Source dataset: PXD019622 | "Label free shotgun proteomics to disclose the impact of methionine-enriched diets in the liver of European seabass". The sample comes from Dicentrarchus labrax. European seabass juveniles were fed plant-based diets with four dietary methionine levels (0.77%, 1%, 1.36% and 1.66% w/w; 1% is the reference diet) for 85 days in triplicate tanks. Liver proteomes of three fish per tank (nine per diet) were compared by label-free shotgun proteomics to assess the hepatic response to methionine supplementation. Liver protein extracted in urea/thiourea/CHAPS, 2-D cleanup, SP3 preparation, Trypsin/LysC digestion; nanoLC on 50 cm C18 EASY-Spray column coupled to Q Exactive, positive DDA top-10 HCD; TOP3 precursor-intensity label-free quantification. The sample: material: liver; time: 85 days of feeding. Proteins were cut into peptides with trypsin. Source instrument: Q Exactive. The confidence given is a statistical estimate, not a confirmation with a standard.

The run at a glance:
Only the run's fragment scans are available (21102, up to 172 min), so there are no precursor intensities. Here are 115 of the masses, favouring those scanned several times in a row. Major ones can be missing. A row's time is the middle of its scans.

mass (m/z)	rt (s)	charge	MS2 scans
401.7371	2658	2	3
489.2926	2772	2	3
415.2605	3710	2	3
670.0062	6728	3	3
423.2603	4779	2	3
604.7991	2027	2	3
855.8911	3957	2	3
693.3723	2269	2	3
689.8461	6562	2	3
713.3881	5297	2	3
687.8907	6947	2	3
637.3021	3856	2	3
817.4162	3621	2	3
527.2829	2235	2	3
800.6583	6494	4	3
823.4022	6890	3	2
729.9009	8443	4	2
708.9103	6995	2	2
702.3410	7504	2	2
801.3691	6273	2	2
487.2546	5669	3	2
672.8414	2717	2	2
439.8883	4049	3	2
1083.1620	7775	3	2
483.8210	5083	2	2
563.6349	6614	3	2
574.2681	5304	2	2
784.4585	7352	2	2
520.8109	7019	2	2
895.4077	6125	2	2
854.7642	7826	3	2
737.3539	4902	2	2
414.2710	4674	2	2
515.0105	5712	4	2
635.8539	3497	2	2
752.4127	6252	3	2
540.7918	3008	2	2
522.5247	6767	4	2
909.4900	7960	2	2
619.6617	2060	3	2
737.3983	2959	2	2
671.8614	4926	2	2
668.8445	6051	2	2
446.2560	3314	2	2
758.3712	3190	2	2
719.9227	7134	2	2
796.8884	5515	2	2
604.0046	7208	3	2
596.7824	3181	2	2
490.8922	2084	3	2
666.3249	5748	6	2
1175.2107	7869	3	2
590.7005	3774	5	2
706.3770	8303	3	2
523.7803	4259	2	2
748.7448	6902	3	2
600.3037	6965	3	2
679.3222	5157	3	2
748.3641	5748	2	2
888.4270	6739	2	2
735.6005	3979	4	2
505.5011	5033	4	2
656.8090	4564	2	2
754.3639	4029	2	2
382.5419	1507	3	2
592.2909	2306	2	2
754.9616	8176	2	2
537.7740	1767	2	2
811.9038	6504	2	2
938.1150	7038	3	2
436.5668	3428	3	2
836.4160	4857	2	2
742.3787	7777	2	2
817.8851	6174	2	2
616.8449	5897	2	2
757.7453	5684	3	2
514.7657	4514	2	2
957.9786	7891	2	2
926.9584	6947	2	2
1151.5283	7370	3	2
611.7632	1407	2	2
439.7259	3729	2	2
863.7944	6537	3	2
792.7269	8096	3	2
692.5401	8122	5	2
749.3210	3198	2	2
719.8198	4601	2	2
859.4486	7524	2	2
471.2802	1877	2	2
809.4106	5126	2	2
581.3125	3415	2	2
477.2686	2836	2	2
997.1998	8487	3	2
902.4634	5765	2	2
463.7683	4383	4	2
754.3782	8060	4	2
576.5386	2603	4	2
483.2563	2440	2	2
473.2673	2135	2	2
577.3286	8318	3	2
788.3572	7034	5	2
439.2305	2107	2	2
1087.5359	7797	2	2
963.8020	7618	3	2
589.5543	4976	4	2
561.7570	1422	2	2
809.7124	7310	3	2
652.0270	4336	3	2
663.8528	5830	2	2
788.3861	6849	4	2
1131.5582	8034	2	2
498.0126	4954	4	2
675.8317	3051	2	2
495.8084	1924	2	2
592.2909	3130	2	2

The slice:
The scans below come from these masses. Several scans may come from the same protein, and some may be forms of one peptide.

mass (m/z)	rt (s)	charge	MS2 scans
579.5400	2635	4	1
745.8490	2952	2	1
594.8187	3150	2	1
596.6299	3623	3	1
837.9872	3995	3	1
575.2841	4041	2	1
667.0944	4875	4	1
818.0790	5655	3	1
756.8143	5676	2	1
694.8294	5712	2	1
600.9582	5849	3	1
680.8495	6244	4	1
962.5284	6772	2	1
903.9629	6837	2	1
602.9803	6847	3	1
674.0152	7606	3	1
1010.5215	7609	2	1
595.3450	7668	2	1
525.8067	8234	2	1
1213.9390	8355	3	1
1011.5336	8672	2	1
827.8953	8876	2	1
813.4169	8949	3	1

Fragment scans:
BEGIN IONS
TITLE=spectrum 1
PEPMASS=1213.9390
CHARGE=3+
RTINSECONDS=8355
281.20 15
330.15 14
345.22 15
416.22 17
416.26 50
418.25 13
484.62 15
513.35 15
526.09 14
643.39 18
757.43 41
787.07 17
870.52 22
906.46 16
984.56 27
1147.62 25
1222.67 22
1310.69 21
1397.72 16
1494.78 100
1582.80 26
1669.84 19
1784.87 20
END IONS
Candidates: {"VSQTPVATASGPNFSLADLDSSPSYYNINQVALGR": "probable"}
Peak identities: y3 +LGR 345.22 | y4 +A 416.26 | y6 +QV 643.39 | y7 +N 757.43 | y8 +I 870.52 | y9 +N 984.56 | y10 +Y 1147.62 | y11 +Y 1310.69 | y12 +S 1397.72 | y13 +P 1494.78 | b4 416.22

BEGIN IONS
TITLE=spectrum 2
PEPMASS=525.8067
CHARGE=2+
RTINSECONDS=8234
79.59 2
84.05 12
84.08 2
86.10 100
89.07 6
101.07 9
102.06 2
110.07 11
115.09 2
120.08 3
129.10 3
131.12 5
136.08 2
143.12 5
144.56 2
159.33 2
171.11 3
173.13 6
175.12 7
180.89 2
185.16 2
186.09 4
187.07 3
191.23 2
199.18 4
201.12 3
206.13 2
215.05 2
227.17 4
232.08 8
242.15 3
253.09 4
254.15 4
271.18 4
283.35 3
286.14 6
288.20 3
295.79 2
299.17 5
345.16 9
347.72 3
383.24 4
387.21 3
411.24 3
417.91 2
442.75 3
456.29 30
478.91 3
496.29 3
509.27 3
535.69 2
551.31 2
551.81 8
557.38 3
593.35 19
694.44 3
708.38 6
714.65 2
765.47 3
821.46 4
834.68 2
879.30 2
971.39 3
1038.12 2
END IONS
Candidates: {"KTLHDAPIR": "secure"}
Peak identities: y1 +R 175.12 | y2 +I 288.20 | y4 +AP 456.29 | y6 +HD 708.38 | y7 +L 821.46 | y7(2+) 411.24 | y2-NH3 271.18 | int(DA) 187.07 | int(HD) 253.09 | Imm-K-NH3 84.08 | Imm-L/I 86.10 | Imm-H 110.07

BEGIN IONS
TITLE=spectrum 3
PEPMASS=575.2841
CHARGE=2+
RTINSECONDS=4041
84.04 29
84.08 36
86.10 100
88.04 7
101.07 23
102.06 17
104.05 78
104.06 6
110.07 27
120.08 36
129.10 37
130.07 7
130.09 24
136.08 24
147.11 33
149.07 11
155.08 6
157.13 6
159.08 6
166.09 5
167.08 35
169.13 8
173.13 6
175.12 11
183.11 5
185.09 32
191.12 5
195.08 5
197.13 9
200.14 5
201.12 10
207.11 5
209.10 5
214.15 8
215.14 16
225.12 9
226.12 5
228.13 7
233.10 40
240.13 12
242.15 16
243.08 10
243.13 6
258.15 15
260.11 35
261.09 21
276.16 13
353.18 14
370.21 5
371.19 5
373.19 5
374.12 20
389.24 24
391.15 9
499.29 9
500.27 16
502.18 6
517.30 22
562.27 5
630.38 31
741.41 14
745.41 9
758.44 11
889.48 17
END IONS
Candidates: {"EMMQIQLEK": "secure"}
Peak identities: y1 +K 147.11 | y2 +E 276.16 | y3 +L 389.24 | y4 +Q 517.30 | y5 +I 630.38 | y6 +Q 758.44 | y7 +M 889.48 | b2 +EM 261.09 | y1-H2O 129.10 | y1-NH3 130.09 | y2-H2O 258.15 | y4-H2O 499.29 | y4-NH3 500.27 | y6-NH3 741.41 | b2-H2O 243.08 | b3-H2O 374.12 | b4-H2O 502.18 | a1 102.06 | a2 233.10 | int(QI-CO) 214.15 | int(LE-CO) 215.14 | int(LE-H2O) 225.12 | int(QI) 242.15 | int(LE) 243.13 | int(MQ) 260.11 | int(QLE-H2O) 353.18 | int(QIQ) 370.21 | int(QLE) 371.19 | int(MQI) 373.19 | int(MMQ) 391.15 | Imm-E-H2O 84.04 | Imm-K-NH3 84.08 | Imm-L/I 86.10 | Imm-Q 101.07 | Imm-M 104.05

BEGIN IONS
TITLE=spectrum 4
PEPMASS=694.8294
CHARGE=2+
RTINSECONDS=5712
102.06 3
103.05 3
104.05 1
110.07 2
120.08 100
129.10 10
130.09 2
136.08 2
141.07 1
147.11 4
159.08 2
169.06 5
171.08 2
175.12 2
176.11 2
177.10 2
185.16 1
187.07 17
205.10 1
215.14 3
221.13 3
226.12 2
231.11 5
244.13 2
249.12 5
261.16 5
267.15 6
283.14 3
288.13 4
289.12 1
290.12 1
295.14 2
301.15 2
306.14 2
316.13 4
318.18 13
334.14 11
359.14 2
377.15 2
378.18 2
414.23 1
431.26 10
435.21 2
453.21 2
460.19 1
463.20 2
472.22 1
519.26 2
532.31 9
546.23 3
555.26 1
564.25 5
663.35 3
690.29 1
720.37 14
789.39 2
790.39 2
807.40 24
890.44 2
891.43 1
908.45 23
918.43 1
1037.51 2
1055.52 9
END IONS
Candidates: {"EGFFTSGMTLGNK": "secure"}
Peak identities: y1 +K 147.11 | y2 +N 261.16 | y3 +G 318.18 | y4 +L 431.26 | y5 +T 532.31 | y6 +M 663.35 | y7 +G 720.37 | y8 +S 807.40 | y9 +T 908.45 | y10 +F 1055.52 | b2 +EG 187.07 | b3 +F 334.14 | y1-H2O 129.10 | y1-NH3 130.09 | y2-NH3 244.13 | y3-NH3 301.15 | y4-NH3 414.23 | y8-H2O 789.39 | y9-H2O 890.44 | y9-NH3 891.43 | y10-H2O 1037.51 | y10-H2O(2+) 519.26 | b2-H2O 169.06 | b3-H2O 316.13 | b4-H2O 463.20 | b5-H2O 564.25 | a1 102.06 | a2 159.08 | a3 306.14 | int(GF-CO) 177.10 | int(GF) 205.10 | int(TL) 215.14 | int(FT-CO) 221.13 | int(FT-H2O) 231.11 | int(FT) 249.12 | int(FF-CO) 267.15 | int(GMT) 290.12 | int(FF) 295.14 | int(TSGM) 377.15 | int(GFFT) 453.21 | Imm-M 104.05 | Imm-F 120.08 | y8-H2O isotope 790.39

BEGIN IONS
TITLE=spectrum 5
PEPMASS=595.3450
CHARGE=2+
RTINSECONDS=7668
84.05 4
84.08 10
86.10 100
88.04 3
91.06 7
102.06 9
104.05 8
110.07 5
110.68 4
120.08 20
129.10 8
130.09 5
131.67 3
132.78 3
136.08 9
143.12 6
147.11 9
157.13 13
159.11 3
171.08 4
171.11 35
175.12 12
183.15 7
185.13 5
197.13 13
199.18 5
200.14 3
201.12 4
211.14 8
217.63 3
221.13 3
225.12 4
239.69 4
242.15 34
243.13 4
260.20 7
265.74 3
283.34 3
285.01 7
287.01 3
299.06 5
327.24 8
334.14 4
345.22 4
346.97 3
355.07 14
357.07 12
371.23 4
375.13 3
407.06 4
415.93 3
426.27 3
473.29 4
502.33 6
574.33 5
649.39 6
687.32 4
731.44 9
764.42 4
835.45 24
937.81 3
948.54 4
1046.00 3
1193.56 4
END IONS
Candidates: {"LGAIADFLEIK": "secure"}
Peak identities: y1 +K 147.11 | y2 +I 260.20 | y4 +LE 502.33 | y5 +F 649.39 | y6 +D 764.42 | y7 +A 835.45 | y8 +I 948.54 | b2 +LG 171.11 | b3 +A 242.15 | b5 +IA 426.27 | y1-H2O 129.10 | y1-NH3 130.09 | y3-H2O 371.23 | a2 143.12 | int(AI-CO) 157.13 | int(AI) 185.13 | int(LE-H2O) 225.12 | int(LE) 243.13 | int(ADF) 334.14 | Imm-E-H2O 84.05 | Imm-K-NH3 84.08 | Imm-L/I 86.10 | Imm-D 88.04 | Imm-E 102.06 | Imm-F 120.08

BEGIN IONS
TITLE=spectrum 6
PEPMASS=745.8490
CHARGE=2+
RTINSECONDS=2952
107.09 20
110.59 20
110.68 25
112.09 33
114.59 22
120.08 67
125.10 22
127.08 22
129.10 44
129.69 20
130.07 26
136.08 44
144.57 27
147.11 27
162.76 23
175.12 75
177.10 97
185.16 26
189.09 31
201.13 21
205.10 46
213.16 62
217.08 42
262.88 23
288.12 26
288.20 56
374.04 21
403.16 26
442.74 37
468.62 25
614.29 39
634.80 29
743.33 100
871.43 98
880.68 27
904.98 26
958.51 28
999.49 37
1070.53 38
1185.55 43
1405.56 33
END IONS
Candidates: {"GFTDAQKEEYFR": "secure"}
Peak identities: y1 +R 175.12 | y4 +EYF 614.29 | y5 +E 743.33 | y6 +K 871.43 | y7 +Q 999.49 | y8 +A 1070.53 | y9 +D 1185.55 | b2 +GF 205.10 | y10-H2O(2+) 634.80 | b4-H2O 403.16 | a2 177.10 | int(TD-CO) 189.09 | int(TD) 217.08 | int(TDA) 288.12 | Imm-R-NH3 112.09 | Imm-F 120.08 | Imm-Y 136.08

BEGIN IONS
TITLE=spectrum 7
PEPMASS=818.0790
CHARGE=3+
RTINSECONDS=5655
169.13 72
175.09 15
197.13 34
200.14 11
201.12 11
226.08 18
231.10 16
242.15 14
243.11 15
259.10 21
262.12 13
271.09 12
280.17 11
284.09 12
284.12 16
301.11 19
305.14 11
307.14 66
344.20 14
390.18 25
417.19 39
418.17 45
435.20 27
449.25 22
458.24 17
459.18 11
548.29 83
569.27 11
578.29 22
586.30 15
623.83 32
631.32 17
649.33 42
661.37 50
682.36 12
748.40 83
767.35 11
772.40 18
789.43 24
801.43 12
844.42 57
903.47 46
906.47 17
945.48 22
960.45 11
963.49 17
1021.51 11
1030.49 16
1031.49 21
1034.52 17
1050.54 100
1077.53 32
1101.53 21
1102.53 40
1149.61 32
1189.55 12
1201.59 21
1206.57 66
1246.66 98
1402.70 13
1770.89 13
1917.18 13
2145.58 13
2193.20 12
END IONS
Candidates: {"TPLHEAVASGNEPVFNQLLQC[Carbamidomethyl]K": "secure"}
Peak identities: y2 +C[Carbamidomethyl]K 307.14 | y3 +Q 435.20 | y4 +L 548.29 | y5 +L 661.37 | y6 +Q 789.43 | y7 +N 903.47 | y8 +F 1050.54 | y9 +V 1149.61 | y10 +P 1246.66 | y10(2+) 623.83 | b4 449.25 | b5 +E 578.29 | b6 +A 649.33 | b7 +V 748.40 | b9 +AS 906.47 | b10 +G 963.49 | b11 +N 1077.53 | b12 +E 1206.57 | b14 +PV 1402.70 | y3-H2O 417.19 | y3-NH3 418.17 | y6-NH3 772.40 | b6-H2O 631.32 | b8-H2O 801.43 | b10-H2O 945.48 | b12-NH3 1189.55 | int(PV-CO) 169.13 | int(PV) 197.13 | int(QL) 242.15 | int(NQ) 243.11 | int(SGN) 259.10 | int(FN) 262.12 | int(GNE) 301.11 | int(PVF) 344.20 | int(FNQ) 390.18 | int(PVFN) 458.24 | int(PVFNQ) 586.30

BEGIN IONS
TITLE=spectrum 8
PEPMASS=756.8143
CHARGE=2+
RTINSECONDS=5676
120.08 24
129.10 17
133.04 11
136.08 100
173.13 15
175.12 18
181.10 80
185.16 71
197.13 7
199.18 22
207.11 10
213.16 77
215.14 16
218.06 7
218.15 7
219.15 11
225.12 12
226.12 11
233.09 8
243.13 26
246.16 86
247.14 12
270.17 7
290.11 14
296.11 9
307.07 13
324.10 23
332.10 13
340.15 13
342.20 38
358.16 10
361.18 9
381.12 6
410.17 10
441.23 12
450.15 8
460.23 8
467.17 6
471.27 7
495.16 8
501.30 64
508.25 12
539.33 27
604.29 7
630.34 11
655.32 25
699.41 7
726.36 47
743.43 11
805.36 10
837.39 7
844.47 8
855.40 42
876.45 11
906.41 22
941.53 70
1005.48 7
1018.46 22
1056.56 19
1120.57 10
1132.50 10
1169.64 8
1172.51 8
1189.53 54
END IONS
Candidates: {"YC[Carbamidomethyl]GNYEAFFDAR": "secure"}
Peak identities: y1 +R 175.12 | y2 +A 246.16 | y3 +D 361.18 | y4 +F 508.25 | y5 +F 655.32 | y6 +A 726.36 | y7 +E 855.40 | y8 +Y 1018.46 | y9 +N 1132.50 | y10 +G 1189.53 | b2 +YC[Carbamidomethyl] 324.10 | b3 +G 381.12 | b4 +N 495.16 | y7-H2O 837.39 | y10-NH3 1172.51 | a2 296.11 | a4 467.17 | int(C[Carbamidomethyl]GN) 332.10 | int(FFD) 410.17 | Imm-F 120.08 | Imm-C(cam) 133.04 | Imm-Y 136.08

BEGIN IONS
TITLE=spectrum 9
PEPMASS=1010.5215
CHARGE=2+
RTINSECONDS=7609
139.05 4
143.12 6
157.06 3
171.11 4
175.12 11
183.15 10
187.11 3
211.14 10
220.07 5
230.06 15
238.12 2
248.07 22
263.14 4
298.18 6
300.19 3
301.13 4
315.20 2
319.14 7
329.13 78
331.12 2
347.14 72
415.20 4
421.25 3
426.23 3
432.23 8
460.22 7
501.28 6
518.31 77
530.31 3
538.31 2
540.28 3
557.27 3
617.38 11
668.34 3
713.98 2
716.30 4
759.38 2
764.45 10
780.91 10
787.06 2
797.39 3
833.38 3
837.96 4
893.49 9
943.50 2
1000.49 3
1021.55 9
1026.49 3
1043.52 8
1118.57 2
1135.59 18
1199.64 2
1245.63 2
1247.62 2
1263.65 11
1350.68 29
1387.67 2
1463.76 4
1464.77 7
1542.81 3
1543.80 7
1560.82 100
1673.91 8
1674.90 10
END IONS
Candidates: {"C[Carbamidomethyl]SVLPLSQNQEFVPFVR": "secure"}
Peak identities: y1 +R 175.12 | y3 +FV 421.25 | y4 +P 518.31 | y5 +V 617.38 | y6 +F 764.45 | y7 +E 893.49 | y8 +Q 1021.55 | y9 +N 1135.59 | y10 +Q 1263.65 | y11 +S 1350.68 | y12 +L 1463.76 | y13 +P 1560.82 | y13(2+) 780.91 | y14 +L 1673.91 | b2 +C[Carbamidomethyl]S 248.07 | b3 +V 347.14 | b4 +L 460.22 | b5 +P 557.27 | y4-NH3 501.28 | y9-NH3 1118.57 | y10-H2O 1245.63 | y13-H2O 1542.81 | y13-NH3 1543.80 | b2-H2O 230.06 | b3-H2O 329.13 | a2 220.07 | a3 319.14 | a4 432.23 | int(LP-CO) 183.15 | int(SV) 187.11 | int(LP) 211.14 | int(PLS) 298.18 | int(SVL) 300.19 | int(PLSQ) 426.23 | int(PLSQN) 540.28 | int(PLSQNQ) 668.34 | y12 isotope 1464.77

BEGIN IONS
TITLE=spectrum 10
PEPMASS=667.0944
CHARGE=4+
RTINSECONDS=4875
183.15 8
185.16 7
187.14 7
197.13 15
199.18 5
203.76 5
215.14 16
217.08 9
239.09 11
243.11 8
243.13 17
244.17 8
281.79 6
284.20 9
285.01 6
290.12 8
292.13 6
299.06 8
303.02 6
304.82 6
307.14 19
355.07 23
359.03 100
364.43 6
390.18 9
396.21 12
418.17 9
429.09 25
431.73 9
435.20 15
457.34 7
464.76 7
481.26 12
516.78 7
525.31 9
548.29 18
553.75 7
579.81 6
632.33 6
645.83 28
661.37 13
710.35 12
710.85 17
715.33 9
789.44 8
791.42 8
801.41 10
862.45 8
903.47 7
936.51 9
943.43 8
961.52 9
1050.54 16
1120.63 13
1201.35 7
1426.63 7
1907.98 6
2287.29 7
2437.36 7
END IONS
Compared with scan 7, this peptide measures about 213.13 Da heavier. Shared peaks include that scan's y2, y3, y4, y5, y6, y7 and y8. Shifted by that mass: that scan's b5 to 791.42 (b7 here), b6 to 862.45 (b8 here), b7 to 961.52 (b9 here).
Candidates: {"GRTPLHEAVASGNEPVFNQLLQC[Carbamidomethyl]K": "secure"}
Peak identities: y2 +C[Carbamidomethyl]K 307.14 | y3 +Q 435.20 | y4 +L 548.29 | y5 +L 661.37 | y6 +Q 789.44 | y7 +N 903.47 | y8 +F 1050.54 | b5 525.31 | b7 +HE 791.42 | b7(2+) 396.21 | b8 +A 862.45 | b8(2+) 431.73 | b9 +V 961.52 | b9(2+) 481.26 | b10(2+) +A 516.78 | b13(2+) +SGN 645.83 | b14(2+) +E 710.35 | y2-NH3 290.12 | y3-NH3 418.17 | b12-H2O(2+) 579.81 | int(FNQ) 390.18 | b14(2+) isotope 710.85

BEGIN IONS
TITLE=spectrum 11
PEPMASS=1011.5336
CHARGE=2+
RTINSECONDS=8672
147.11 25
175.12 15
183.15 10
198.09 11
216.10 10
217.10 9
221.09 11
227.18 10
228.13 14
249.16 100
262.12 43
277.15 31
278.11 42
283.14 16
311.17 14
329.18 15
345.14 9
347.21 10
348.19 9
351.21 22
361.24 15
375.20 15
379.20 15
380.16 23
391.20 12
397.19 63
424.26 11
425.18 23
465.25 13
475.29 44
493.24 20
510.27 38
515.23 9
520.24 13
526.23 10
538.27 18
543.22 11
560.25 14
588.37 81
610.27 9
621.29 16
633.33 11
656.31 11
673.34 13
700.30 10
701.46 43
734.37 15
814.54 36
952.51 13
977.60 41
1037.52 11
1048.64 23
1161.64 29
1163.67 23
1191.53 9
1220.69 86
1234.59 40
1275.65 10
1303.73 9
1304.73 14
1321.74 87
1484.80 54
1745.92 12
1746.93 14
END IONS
Candidates: {"LYGGFYTGDAYLILNTIK": "secure"}
Peak identities: y1 +K 147.11 | y3 +TI 361.24 | y4 +N 475.29 | y5 +L 588.37 | y6 +I 701.46 | y7 +L 814.54 | y8 +Y 977.60 | y9 +A 1048.64 | y10 +D 1163.67 | y11 +G 1220.69 | y12 +T 1321.74 | y13 +Y 1484.80 | y16 +GGF 1745.92 | b2 +LY 277.15 | b4 +GG 391.20 | b5 +F 538.27 | y12-H2O 1303.73 | a2 249.16 | a5 510.27 | int(NT-H2O) 198.09 | int(NT) 216.10 | int(YG) 221.09 | int(LI) 227.18 | int(LN) 228.13 | int(GGF) 262.12 | int(YGG) 278.11 | int(LNT-H2O) 311.17 | int(LNT) 329.18 | int(TGDA) 345.14 | int(AYL) 348.19 | int(YGGF) 425.18 | y12-H2O isotope 1304.73 | y16 isotope 1746.93

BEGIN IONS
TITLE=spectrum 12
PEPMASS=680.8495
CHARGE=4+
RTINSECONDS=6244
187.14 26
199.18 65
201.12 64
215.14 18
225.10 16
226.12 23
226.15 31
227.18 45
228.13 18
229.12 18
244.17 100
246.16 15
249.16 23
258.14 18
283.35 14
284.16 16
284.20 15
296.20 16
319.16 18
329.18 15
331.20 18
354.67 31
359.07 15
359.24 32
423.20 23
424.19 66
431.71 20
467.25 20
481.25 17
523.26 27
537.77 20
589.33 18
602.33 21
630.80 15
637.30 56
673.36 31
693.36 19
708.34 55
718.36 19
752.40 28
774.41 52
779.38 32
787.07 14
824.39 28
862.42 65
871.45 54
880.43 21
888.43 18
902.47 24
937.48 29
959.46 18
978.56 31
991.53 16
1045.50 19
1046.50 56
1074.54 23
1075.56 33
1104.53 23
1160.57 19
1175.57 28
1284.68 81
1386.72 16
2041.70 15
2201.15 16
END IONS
Candidates: {"HSAQVNAATVGAVETPLHLVC[Carbamidomethyl]SFSPK": "secure"}
Peak identities: y2 +PK 244.17 | y3 +S 331.20 | y7 824.39 | y8 +L 937.48 | y9 +H 1074.54 | y9(2+) 537.77 | y11 +PL 1284.68 | y12(2+) +T 693.36 | y16(2+) 871.45 | b2 +HS 225.10 | b4 +AQ 424.19 | b5 +V 523.26 | b6 +N 637.30 | b6(2+) 319.16 | b7 +A 708.34 | b7(2+) 354.67 | b8 +A 779.38 | b9 +T 880.43 | y2-H2O 226.15 | b9-H2O 862.42 | b9-H2O(2+) 431.71 | b10-H2O(2+) 481.25 | int(TV) 201.12 | int(QV) 228.13 | int(VE) 229.12 | int(TVG) 258.14 | int(ATVG) 329.18

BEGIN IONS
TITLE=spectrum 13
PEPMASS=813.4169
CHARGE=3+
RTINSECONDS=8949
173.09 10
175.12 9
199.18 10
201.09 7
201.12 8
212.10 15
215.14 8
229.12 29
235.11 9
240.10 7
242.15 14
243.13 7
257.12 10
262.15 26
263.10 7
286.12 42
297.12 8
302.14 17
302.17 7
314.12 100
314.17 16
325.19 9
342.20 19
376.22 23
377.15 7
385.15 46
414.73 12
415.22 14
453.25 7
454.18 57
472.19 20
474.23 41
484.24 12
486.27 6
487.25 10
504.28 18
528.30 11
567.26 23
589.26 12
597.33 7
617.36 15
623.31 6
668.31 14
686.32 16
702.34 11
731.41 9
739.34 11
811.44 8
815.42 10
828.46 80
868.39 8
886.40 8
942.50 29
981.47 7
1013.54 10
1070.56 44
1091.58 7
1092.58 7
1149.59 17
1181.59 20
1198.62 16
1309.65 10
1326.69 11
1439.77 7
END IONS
Candidates: {"C[Pyro-carbamidomethyl]GLASLTAELLQQGANPNLQTQK": "favoured"}
Peak identities: y3 +TQK 376.22 | y4 +Q 504.28 | y5 +L 617.36 | y6 +N 731.41 | y7 +P 828.46 | y7(2+) 414.73 | y8 +N 942.50 | y9 +A 1013.54 | y10 +G 1070.56 | y11 +Q 1198.62 | y12 +Q 1326.69 | y13 +L 1439.77 | b3 +C[Pyro-carbamidomethyl]GL 314.12 | b4 +A 385.15 | b5 +S 472.19 | b7 +LT 686.32 | b9 +AE 886.40 | y4-H2O 486.27 | y4-NH3 487.25 | y7-NH3 811.44 | y11-NH3 1181.59 | y12-NH3 1309.65 | b5-H2O 454.18 | b6-H2O 567.26 | b7-H2O 668.31 | b8-H2O 739.34 | b9-H2O 868.39 | b10-H2O 981.47 | a3 286.12 | int(TA) 173.09 | int(AE) 201.09 | int(SL) 201.12 | int(NP) 212.10 | int(LT) 215.14 | int(LQ) 242.15 | int(EL) 243.13 | int(QQ) 257.12 | int(TAE) 302.14 | int(SLT) 302.17 | int(AEL) 314.17 | int(PNL) 325.19 | int(LTAE) 415.22 | int(PNLQ) 453.25

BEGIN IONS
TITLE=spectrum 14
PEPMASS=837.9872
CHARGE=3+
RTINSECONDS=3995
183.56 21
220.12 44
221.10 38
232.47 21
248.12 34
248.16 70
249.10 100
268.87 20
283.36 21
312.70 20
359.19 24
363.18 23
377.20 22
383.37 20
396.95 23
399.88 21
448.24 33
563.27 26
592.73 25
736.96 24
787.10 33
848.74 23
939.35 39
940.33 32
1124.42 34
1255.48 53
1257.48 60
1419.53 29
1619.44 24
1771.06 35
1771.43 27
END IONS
Candidates: {"QHMDNEMAHYAC[Carbamidomethyl]DC[Carbamidomethyl]WDAETK": "probable"}
Peak identities: y2 +TK 248.16 | y3 +E 377.20 | y4 +A 448.24 | y5 +D 563.27 | y10 1255.48 | b10 1257.48 | y3-H2O 359.19 | b2-H2O 248.12 | b2-NH3 249.10 | b8-H2O 939.35 | b8-NH3 940.33

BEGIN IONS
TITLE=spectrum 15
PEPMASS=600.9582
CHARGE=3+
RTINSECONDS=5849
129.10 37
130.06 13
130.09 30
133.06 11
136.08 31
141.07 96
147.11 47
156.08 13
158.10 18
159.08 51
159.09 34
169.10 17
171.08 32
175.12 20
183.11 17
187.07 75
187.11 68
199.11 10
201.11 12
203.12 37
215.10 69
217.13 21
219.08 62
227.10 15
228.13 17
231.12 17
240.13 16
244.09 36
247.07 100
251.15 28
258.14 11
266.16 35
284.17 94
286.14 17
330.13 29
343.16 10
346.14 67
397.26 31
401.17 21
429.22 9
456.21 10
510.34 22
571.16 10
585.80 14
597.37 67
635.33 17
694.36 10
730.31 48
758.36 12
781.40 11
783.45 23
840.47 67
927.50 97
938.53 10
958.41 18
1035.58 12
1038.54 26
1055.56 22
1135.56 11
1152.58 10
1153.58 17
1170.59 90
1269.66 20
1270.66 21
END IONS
Candidates: {"ADVDMVDQSGWSLLHK": "secure"}
Peak identities: y1 +K 147.11 | y2 +H 284.17 | y3 +L 397.26 | y4 +L 510.34 | y5 +S 597.37 | y6 +W 783.45 | y7 +G 840.47 | y8 +S 927.50 | y9 +Q 1055.56 | y10 +D 1170.59 | y10(2+) 585.80 | y11 +V 1269.66 | y11(2+) 635.33 | y13(2+) +DM 758.36 | b2 +AD 187.07 | b3 +V 286.14 | b4 +D 401.17 | y1-H2O 129.10 | y1-NH3 130.09 | y2-H2O 266.16 | y9-NH3 1038.54 | y10-H2O 1152.58 | a2 159.08 | a3 258.14 | int(DV-CO) 187.11 | int(MV-CO) 203.12 | int(DV) 215.10 | int(DM-CO) 219.08 | int(MV) 231.12 | int(DQ) 244.09 | int(DM) 247.07 | int(LH) 251.15 | int(DVD) 330.13 | int(VDQ) 343.16 | int(VDM) 346.14 | Imm-W 159.09 | y11 isotope 1270.66

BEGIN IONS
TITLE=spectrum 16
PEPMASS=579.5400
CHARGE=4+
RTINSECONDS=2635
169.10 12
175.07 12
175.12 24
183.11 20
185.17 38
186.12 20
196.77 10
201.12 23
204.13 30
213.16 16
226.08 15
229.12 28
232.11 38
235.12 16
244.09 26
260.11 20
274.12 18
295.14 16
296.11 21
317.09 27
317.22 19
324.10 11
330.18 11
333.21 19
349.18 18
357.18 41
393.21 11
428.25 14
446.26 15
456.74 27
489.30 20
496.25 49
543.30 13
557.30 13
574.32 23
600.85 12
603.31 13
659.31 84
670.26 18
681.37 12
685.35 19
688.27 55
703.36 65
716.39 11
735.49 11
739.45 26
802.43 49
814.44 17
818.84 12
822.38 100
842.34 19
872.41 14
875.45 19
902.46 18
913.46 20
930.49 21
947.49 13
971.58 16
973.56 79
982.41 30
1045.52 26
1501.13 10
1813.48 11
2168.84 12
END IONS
Candidates: {"SPQC[Carbamidomethyl]TNPGLC[Carbamidomethyl]VQPHHIGVSVK": "probable"}
Peak identities: y3 +SVK 333.21 | y5 +GV 489.30 | y7 +HI 739.45 | y9 +PH 973.56 | y11(2+) +VQ 600.85 | y15(2+) 814.44 | y15(3+) 543.30 | b6 688.27 | b8 +PG 842.34 | b3-H2O 295.14 | b6-H2O 670.26

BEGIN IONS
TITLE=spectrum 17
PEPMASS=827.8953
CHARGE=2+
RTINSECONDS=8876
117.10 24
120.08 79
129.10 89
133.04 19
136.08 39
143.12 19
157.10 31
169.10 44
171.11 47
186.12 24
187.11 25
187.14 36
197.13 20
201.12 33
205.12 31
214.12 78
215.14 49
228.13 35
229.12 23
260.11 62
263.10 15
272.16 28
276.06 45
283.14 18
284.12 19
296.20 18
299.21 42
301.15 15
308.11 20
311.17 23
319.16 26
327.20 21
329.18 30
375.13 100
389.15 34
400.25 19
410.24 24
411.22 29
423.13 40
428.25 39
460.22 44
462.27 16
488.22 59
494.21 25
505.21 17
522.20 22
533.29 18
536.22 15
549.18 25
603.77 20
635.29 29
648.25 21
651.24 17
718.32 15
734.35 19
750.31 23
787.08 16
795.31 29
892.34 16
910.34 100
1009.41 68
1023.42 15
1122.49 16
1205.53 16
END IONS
Candidates: {"VC[Carbamidomethyl]DIC[Carbamidomethyl]FDVLTLGGVS": "secure"}
Peak identities: y2 +VS 205.12 | y4 +GG 319.16 | y6 +TL 533.29 | b2 +VC[Carbamidomethyl] 260.11 | b3 +D 375.13 | b4 +I 488.22 | b5 +C[Carbamidomethyl] 648.25 | b6 +F 795.31 | b7 +D 910.34 | b8 +V 1009.41 | b9 +L 1122.49 | y2-H2O 187.11 | y4-H2O 301.15 | b7-H2O 892.34 | b10-H2O 1205.53 | a4 460.22 | int(GGV) 214.12 | int(LGG) 228.13 | int(TLG) 272.16 | int(LGGV) 327.20 | int(TLGG) 329.18 | int(C[Carbamidomethyl]DI) 389.15 | int(C[Carbamidomethyl]FD) 423.13 | int(C[Carbamidomethyl]FDV) 522.20 | int(DIC[Carbamidomethyl]F) 536.22 | int(C[Carbamidomethyl]DIC[Carbamidomethyl]) 549.18 | Imm-F 120.08 | Imm-C(cam) 133.04

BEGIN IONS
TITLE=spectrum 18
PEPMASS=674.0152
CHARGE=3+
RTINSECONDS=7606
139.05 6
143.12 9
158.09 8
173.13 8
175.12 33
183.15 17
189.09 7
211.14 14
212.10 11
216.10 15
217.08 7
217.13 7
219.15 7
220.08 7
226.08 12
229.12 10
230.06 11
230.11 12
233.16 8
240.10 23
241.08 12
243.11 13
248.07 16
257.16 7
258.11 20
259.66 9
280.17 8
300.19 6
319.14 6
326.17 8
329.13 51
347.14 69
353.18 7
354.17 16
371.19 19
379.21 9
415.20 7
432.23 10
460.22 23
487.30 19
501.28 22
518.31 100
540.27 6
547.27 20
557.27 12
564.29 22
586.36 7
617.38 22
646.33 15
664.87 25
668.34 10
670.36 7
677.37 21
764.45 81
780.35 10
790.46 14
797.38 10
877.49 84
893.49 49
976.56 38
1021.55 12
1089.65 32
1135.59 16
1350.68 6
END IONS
The same neutral mass as scan 9, at another charge and at about the same time. Recurring here: scan 9's y1, y4, y5, y6, y7, y8, y9 and y11.
Candidates: {"C[Carbamidomethyl]SVLPLSQNQEFVPFVR": "secure"}
Peak identities: y1 +R 175.12 | y4 +PFV 518.31 | y4(2+) 259.66 | y5 +V 617.38 | y6 +F 764.45 | y7 +E 893.49 | y8 +Q 1021.55 | y9 +N 1135.59 | y11 +SQ 1350.68 | b2 +C[Carbamidomethyl]S 248.07 | b3 +V 347.14 | b4 +L 460.22 | b5 +P 557.27 | b6 +L 670.36 | y1-NH3 158.09 | y2-NH3 257.16 | y4-NH3 501.28 | b2-H2O 230.06 | b3-H2O 329.13 | a2 220.08 | a3 319.14 | a4 432.23 | precursor-NH3(3+) 668.34 | int(LP-CO) 183.15 | int(LP) 211.14 | int(SQ) 216.10 | int(QE-CO) 230.11 | int(QE-H2O) 240.10 | int(QN) 243.11 | int(QE) 258.11 | int(SVL) 300.19 | int(PLSQN) 540.27

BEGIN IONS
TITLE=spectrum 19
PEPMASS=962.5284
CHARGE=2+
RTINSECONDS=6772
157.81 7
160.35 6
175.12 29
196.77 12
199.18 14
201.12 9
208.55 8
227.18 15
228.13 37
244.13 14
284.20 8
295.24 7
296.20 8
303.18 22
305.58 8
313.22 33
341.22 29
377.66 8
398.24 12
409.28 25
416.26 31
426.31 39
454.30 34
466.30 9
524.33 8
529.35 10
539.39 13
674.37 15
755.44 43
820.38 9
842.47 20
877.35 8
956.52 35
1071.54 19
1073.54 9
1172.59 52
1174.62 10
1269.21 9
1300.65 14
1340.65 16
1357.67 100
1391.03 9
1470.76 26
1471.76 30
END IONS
Candidates: {"LLGGLLGQTDNSPEIIQR": "uncertain", "LLGGLLGQTDNSPEILQR": "uncertain"}
Peak identities for the leading candidate: y1 +R 175.12 | y2 +Q 303.18 | y3 +I 416.26 | y4 +I 529.35 | y6 +PE 755.44 | y7 +S 842.47 | y8 +N 956.52 | y9 +D 1071.54 | y10 +T 1172.59 | y11 +Q 1300.65 | y12 +G 1357.67 | y13 +L 1470.76 | b2 +LL 227.18 | b3 +G 284.20 | b4 +G 341.22 | b5 +L 454.30 | y12-NH3 1340.65 | a2 199.18 | a4 313.22 | a5 426.31 | int(LGG) 228.13 | y13 isotope 1471.76

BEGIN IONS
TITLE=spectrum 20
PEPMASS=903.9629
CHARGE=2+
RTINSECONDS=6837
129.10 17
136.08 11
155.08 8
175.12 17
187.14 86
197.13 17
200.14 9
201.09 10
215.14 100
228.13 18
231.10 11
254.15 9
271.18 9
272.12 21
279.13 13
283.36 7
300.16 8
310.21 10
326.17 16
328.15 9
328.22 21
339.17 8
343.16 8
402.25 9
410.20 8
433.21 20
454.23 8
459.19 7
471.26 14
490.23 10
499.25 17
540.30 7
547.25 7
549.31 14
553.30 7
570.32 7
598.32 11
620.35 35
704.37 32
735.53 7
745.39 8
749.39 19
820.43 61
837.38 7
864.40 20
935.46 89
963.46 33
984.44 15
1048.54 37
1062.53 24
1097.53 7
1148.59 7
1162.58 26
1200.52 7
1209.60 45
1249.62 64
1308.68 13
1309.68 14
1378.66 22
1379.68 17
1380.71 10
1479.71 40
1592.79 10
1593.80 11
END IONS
Candidates: {"TLLTESNIDAEAFNLR": "secure"}
Peak identities: y1 +R 175.12 | y3 +NL 402.25 | y4 +F 549.31 | y5 +A 620.35 | y6 +E 749.39 | y7 +A 820.43 | y8 +D 935.46 | y9 +I 1048.54 | y10 +N 1162.58 | y11 +S 1249.62 | y12 +E 1378.66 | y13 +T 1479.71 | y14 +L 1592.79 | b2 +TL 215.14 | b3 +L 328.22 | y2-NH3 271.18 | b2-H2O 197.13 | b3-H2O 310.21 | b5-H2O 540.30 | a2 187.14 | int(NI-CO) 200.14 | int(AE) 201.09 | int(NI) 228.13 | int(TE) 231.10 | int(AEA) 272.12 | int(IDA) 300.16 | int(NID) 343.16 | y14 isotope 1593.80

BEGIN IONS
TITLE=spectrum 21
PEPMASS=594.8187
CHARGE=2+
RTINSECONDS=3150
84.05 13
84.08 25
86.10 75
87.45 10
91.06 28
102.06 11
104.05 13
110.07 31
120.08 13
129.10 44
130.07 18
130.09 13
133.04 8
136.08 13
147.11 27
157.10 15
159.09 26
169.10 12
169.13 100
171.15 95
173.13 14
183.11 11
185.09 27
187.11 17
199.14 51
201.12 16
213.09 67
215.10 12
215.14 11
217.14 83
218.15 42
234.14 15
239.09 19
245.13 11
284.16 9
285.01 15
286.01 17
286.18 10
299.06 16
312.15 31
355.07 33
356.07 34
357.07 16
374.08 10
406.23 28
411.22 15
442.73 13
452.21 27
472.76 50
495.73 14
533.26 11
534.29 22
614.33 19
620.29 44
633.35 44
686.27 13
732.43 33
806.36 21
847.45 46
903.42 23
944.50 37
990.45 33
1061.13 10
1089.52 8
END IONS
Candidates: {"LMPDVVQTASK": "secure"}
Peak identities: y1 +K 147.11 | y2 +S 234.14 | y4 +TA 406.23 | y5 +Q 534.29 | y6 +V 633.35 | y7 +V 732.43 | y8 +D 847.45 | y9 +P 944.50 | y9(2+) 472.76 | b2 +LM 245.13 | y1-H2O 129.10 | y1-NH3 130.09 | a2 217.14 | int(PDV) 312.15 | int(PDVV) 411.22 | Imm-Q-NH3 84.05 | Imm-K-NH3 84.08 | Imm-L/I 86.10 | Imm-M 104.05

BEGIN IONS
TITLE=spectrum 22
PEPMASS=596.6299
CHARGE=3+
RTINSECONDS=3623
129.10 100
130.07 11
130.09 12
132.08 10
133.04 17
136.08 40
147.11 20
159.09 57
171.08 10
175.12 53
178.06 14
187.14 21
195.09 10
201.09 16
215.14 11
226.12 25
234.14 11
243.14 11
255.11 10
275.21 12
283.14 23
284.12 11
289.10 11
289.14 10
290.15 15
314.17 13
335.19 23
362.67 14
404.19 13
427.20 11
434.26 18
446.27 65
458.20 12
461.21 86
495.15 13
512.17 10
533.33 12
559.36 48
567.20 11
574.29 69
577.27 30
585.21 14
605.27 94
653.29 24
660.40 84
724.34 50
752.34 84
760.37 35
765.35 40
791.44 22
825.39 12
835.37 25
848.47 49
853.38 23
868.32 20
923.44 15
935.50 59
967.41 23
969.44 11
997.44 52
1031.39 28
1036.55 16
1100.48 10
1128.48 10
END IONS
Candidates: {"DREGFFTSGMTLGNKK": "secure"}
Peak identities: y1 +K 147.11 | y2 +K 275.21 | y4 +GN 446.27 | y5 +L 559.36 | y6 +T 660.40 | y7 +M 791.44 | y8 +G 848.47 | y9 +S 935.50 | y10 +T 1036.55 | b4 458.20 | b5 +F 605.27 | b6 +F 752.34 | b7 +T 853.38 | b7(2+) 427.20 | b9 +SG 997.44 | b10 +M 1128.48 | y1-H2O 129.10 | y1-NH3 130.09 | b2-NH3 255.11 | b7-H2O 835.37 | a5 577.27 | a6 724.34 | a7 825.39 | a9 969.44 | a10 1100.48
Further peaks fit a co-eluting peptide: GHC[Carbamidomethyl]ETPGEYWLGNDR (3+), giving y1 175.12 | b2 195.09 | y2 290.15 | y3 404.19 | y4 461.21 | y5 574.29 | b5 585.21 | y6 760.37 | b8 868.32 | y7 923.44 | b9 1031.39

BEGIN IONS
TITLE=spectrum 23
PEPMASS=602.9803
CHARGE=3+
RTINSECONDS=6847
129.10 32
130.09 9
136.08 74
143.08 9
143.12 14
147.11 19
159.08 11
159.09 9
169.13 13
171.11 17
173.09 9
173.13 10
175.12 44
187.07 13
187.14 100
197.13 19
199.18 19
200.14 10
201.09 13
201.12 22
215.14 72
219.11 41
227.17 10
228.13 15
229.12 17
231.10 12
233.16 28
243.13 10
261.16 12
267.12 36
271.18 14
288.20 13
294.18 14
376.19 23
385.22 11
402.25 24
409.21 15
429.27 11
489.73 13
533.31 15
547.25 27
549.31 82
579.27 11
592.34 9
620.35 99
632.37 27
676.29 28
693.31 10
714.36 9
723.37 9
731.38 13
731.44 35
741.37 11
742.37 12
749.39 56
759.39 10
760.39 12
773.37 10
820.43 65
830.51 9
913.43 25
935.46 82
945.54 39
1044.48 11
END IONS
Same neutral mass as scan 20, at another charge and at about the same time. Recurring here: that scan's b2, y1, y3, y4, y5, y6, y7 and y8.
Candidates: {"TLLTESNIDAEAFNLR": "secure"}
Peak identities: y1 +R 175.12 | y2 +L 288.20 | y3 +N 402.25 | y4 +F 549.31 | y5 +A 620.35 | y6 +E 749.39 | y7 +A 820.43 | y8 +D 935.46 | b2 +TL 215.14 | b4 +LT 429.27 | b7 +ESN 759.39 | y2-NH3 271.18 | y3-NH3 385.22 | y6-H2O 731.38 | b2-H2O 197.13 | b7-H2O 741.37 | b7-NH3 742.37 | a2 187.14 | int(DA-CO) 159.08 | int(AE-CO) 173.09 | int(DA) 187.07 | int(LL-CO) 199.18 | int(NI-CO) 200.14 | int(AE) 201.09 | int(ID-CO) 201.12 | int(AF) 219.11 | int(LL) 227.17 | int(NI) 228.13 | int(ID) 229.12 | int(TE) 231.10

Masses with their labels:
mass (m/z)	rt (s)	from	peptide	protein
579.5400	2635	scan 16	SPQC[Carbamidomethyl]TNPGLC[Carbamidomethyl]VQPHHIGVSVK	Nuclear factor 1 (A0A8C4EBQ5)
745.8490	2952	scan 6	GFTDAQKEEYFR	NACHT, LRR and PYD domains-containing protein 12 (A0A8C4HEG7)
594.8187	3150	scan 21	LMPDVVQTASK	gcn1
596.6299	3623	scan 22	DREGFFTSGMTLGNKK	Profilin (A0A8C4E2W3)
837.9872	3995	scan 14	QHMDNEMAHYAC[Carbamidomethyl]DC[Carbamidomethyl]WDAETK	Glycine--tRNA ligase (A0A8C4FCL3)
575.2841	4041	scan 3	EMMQIQLEK	gcn1
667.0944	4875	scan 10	GRTPLHEAVASGNEPVFNQLLQC[Carbamidomethyl]K	ankfy1
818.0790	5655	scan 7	TPLHEAVASGNEPVFNQLLQC[Carbamidomethyl]K	ankfy1
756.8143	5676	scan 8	YC[Carbamidomethyl]GNYEAFFDAR	SH3 domain-binding glutamic acid-rich-like protein (A0A8C4HU80)
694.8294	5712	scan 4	EGFFTSGMTLGNK	Profilin (A0A8C4E2W3)
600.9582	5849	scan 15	ADVDMVDQSGWSLLHK	ankfy1
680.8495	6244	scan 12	HSAQVNAATVGAVETPLHLVC[Carbamidomethyl]SFSPK	ankfy1
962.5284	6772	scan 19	LLGGLLGQTDNSPEIIQR (I or L uncertain)	NACHT, LRR and PYD domains-containing protein 12 (A0A8C4HEG7)
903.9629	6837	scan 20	TLLTESNIDAEAFNLR	ankfy1
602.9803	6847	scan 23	TLLTESNIDAEAFNLR	ankfy1
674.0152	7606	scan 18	C[Carbamidomethyl]SVLPLSQNQEFVPFVR	Glycine--tRNA ligase (A0A8C4FCL3)
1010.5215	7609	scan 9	C[Carbamidomethyl]SVLPLSQNQEFVPFVR	Glycine--tRNA ligase (A0A8C4FCL3)
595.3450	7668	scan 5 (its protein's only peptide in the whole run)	LGAIADFLEIK	sgk2a (rests on one peptide)
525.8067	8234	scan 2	KTLHDAPIR	a variant or close relative of NACHT, LRR and PYD domains-containing protein 12 (A0A8C4HEG7)
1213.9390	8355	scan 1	VSQTPVATASGPNFSLADLDSSPSYYNINQVALGR	Nuclear factor 1 (A0A8C4EBQ5)
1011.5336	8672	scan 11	LYGGFYTGDAYLILNTIK	gsna
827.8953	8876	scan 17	VC[Carbamidomethyl]DIC[Carbamidomethyl]FDVLTLGGVS	ankfy1
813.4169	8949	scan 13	C[Pyro-carbamidomethyl]GLASLTAELLQQGANPNLQTQK (uncertain)	ankfy1, if the peptide is right

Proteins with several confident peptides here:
- Scans 1 and 16: 2 peptides of Nuclear factor 1 (LOC127354152, A0A8C4EBQ5). These scans cover residues 153-173 and 230-264 of its 536 residues.
- Scans 2, 6 and 19: 3 peptides of NACHT, LRR and PYD domains-containing protein 12 (A0A8C4HEG7) or of its close relatives.
- Scans 3 and 21: 2 peptides of GCN1 activator of EIF2AK4 (gcn1, A0A8C4H883). These scans cover residues 832-840 and 1733-1743 of its 2671 residues.
- Scans 4 and 22: 2 peptides of Profilin (LOC127349888, A0A8C4E2W3). These scans cover residues 54-69 of its 139 residues.
- Scans 7, 10, 12, 15, 17, 20 and 23: 6 peptides of Ankyrin repeat and FYVE domain containing 1 (ankfy1, A0A8C4E7S8). These scans cover residues 283-298, 314-339, 370-393, 985-1000 and 1150-1164 of its 1164 residues. Scan 13 may belong here too.
- Scans 9, 14 and 18: 2 peptides of Glycine--tRNA ligase (A0A8C4FCL3). These scans cover residues 445-464 and 633-649 of its 758 residues.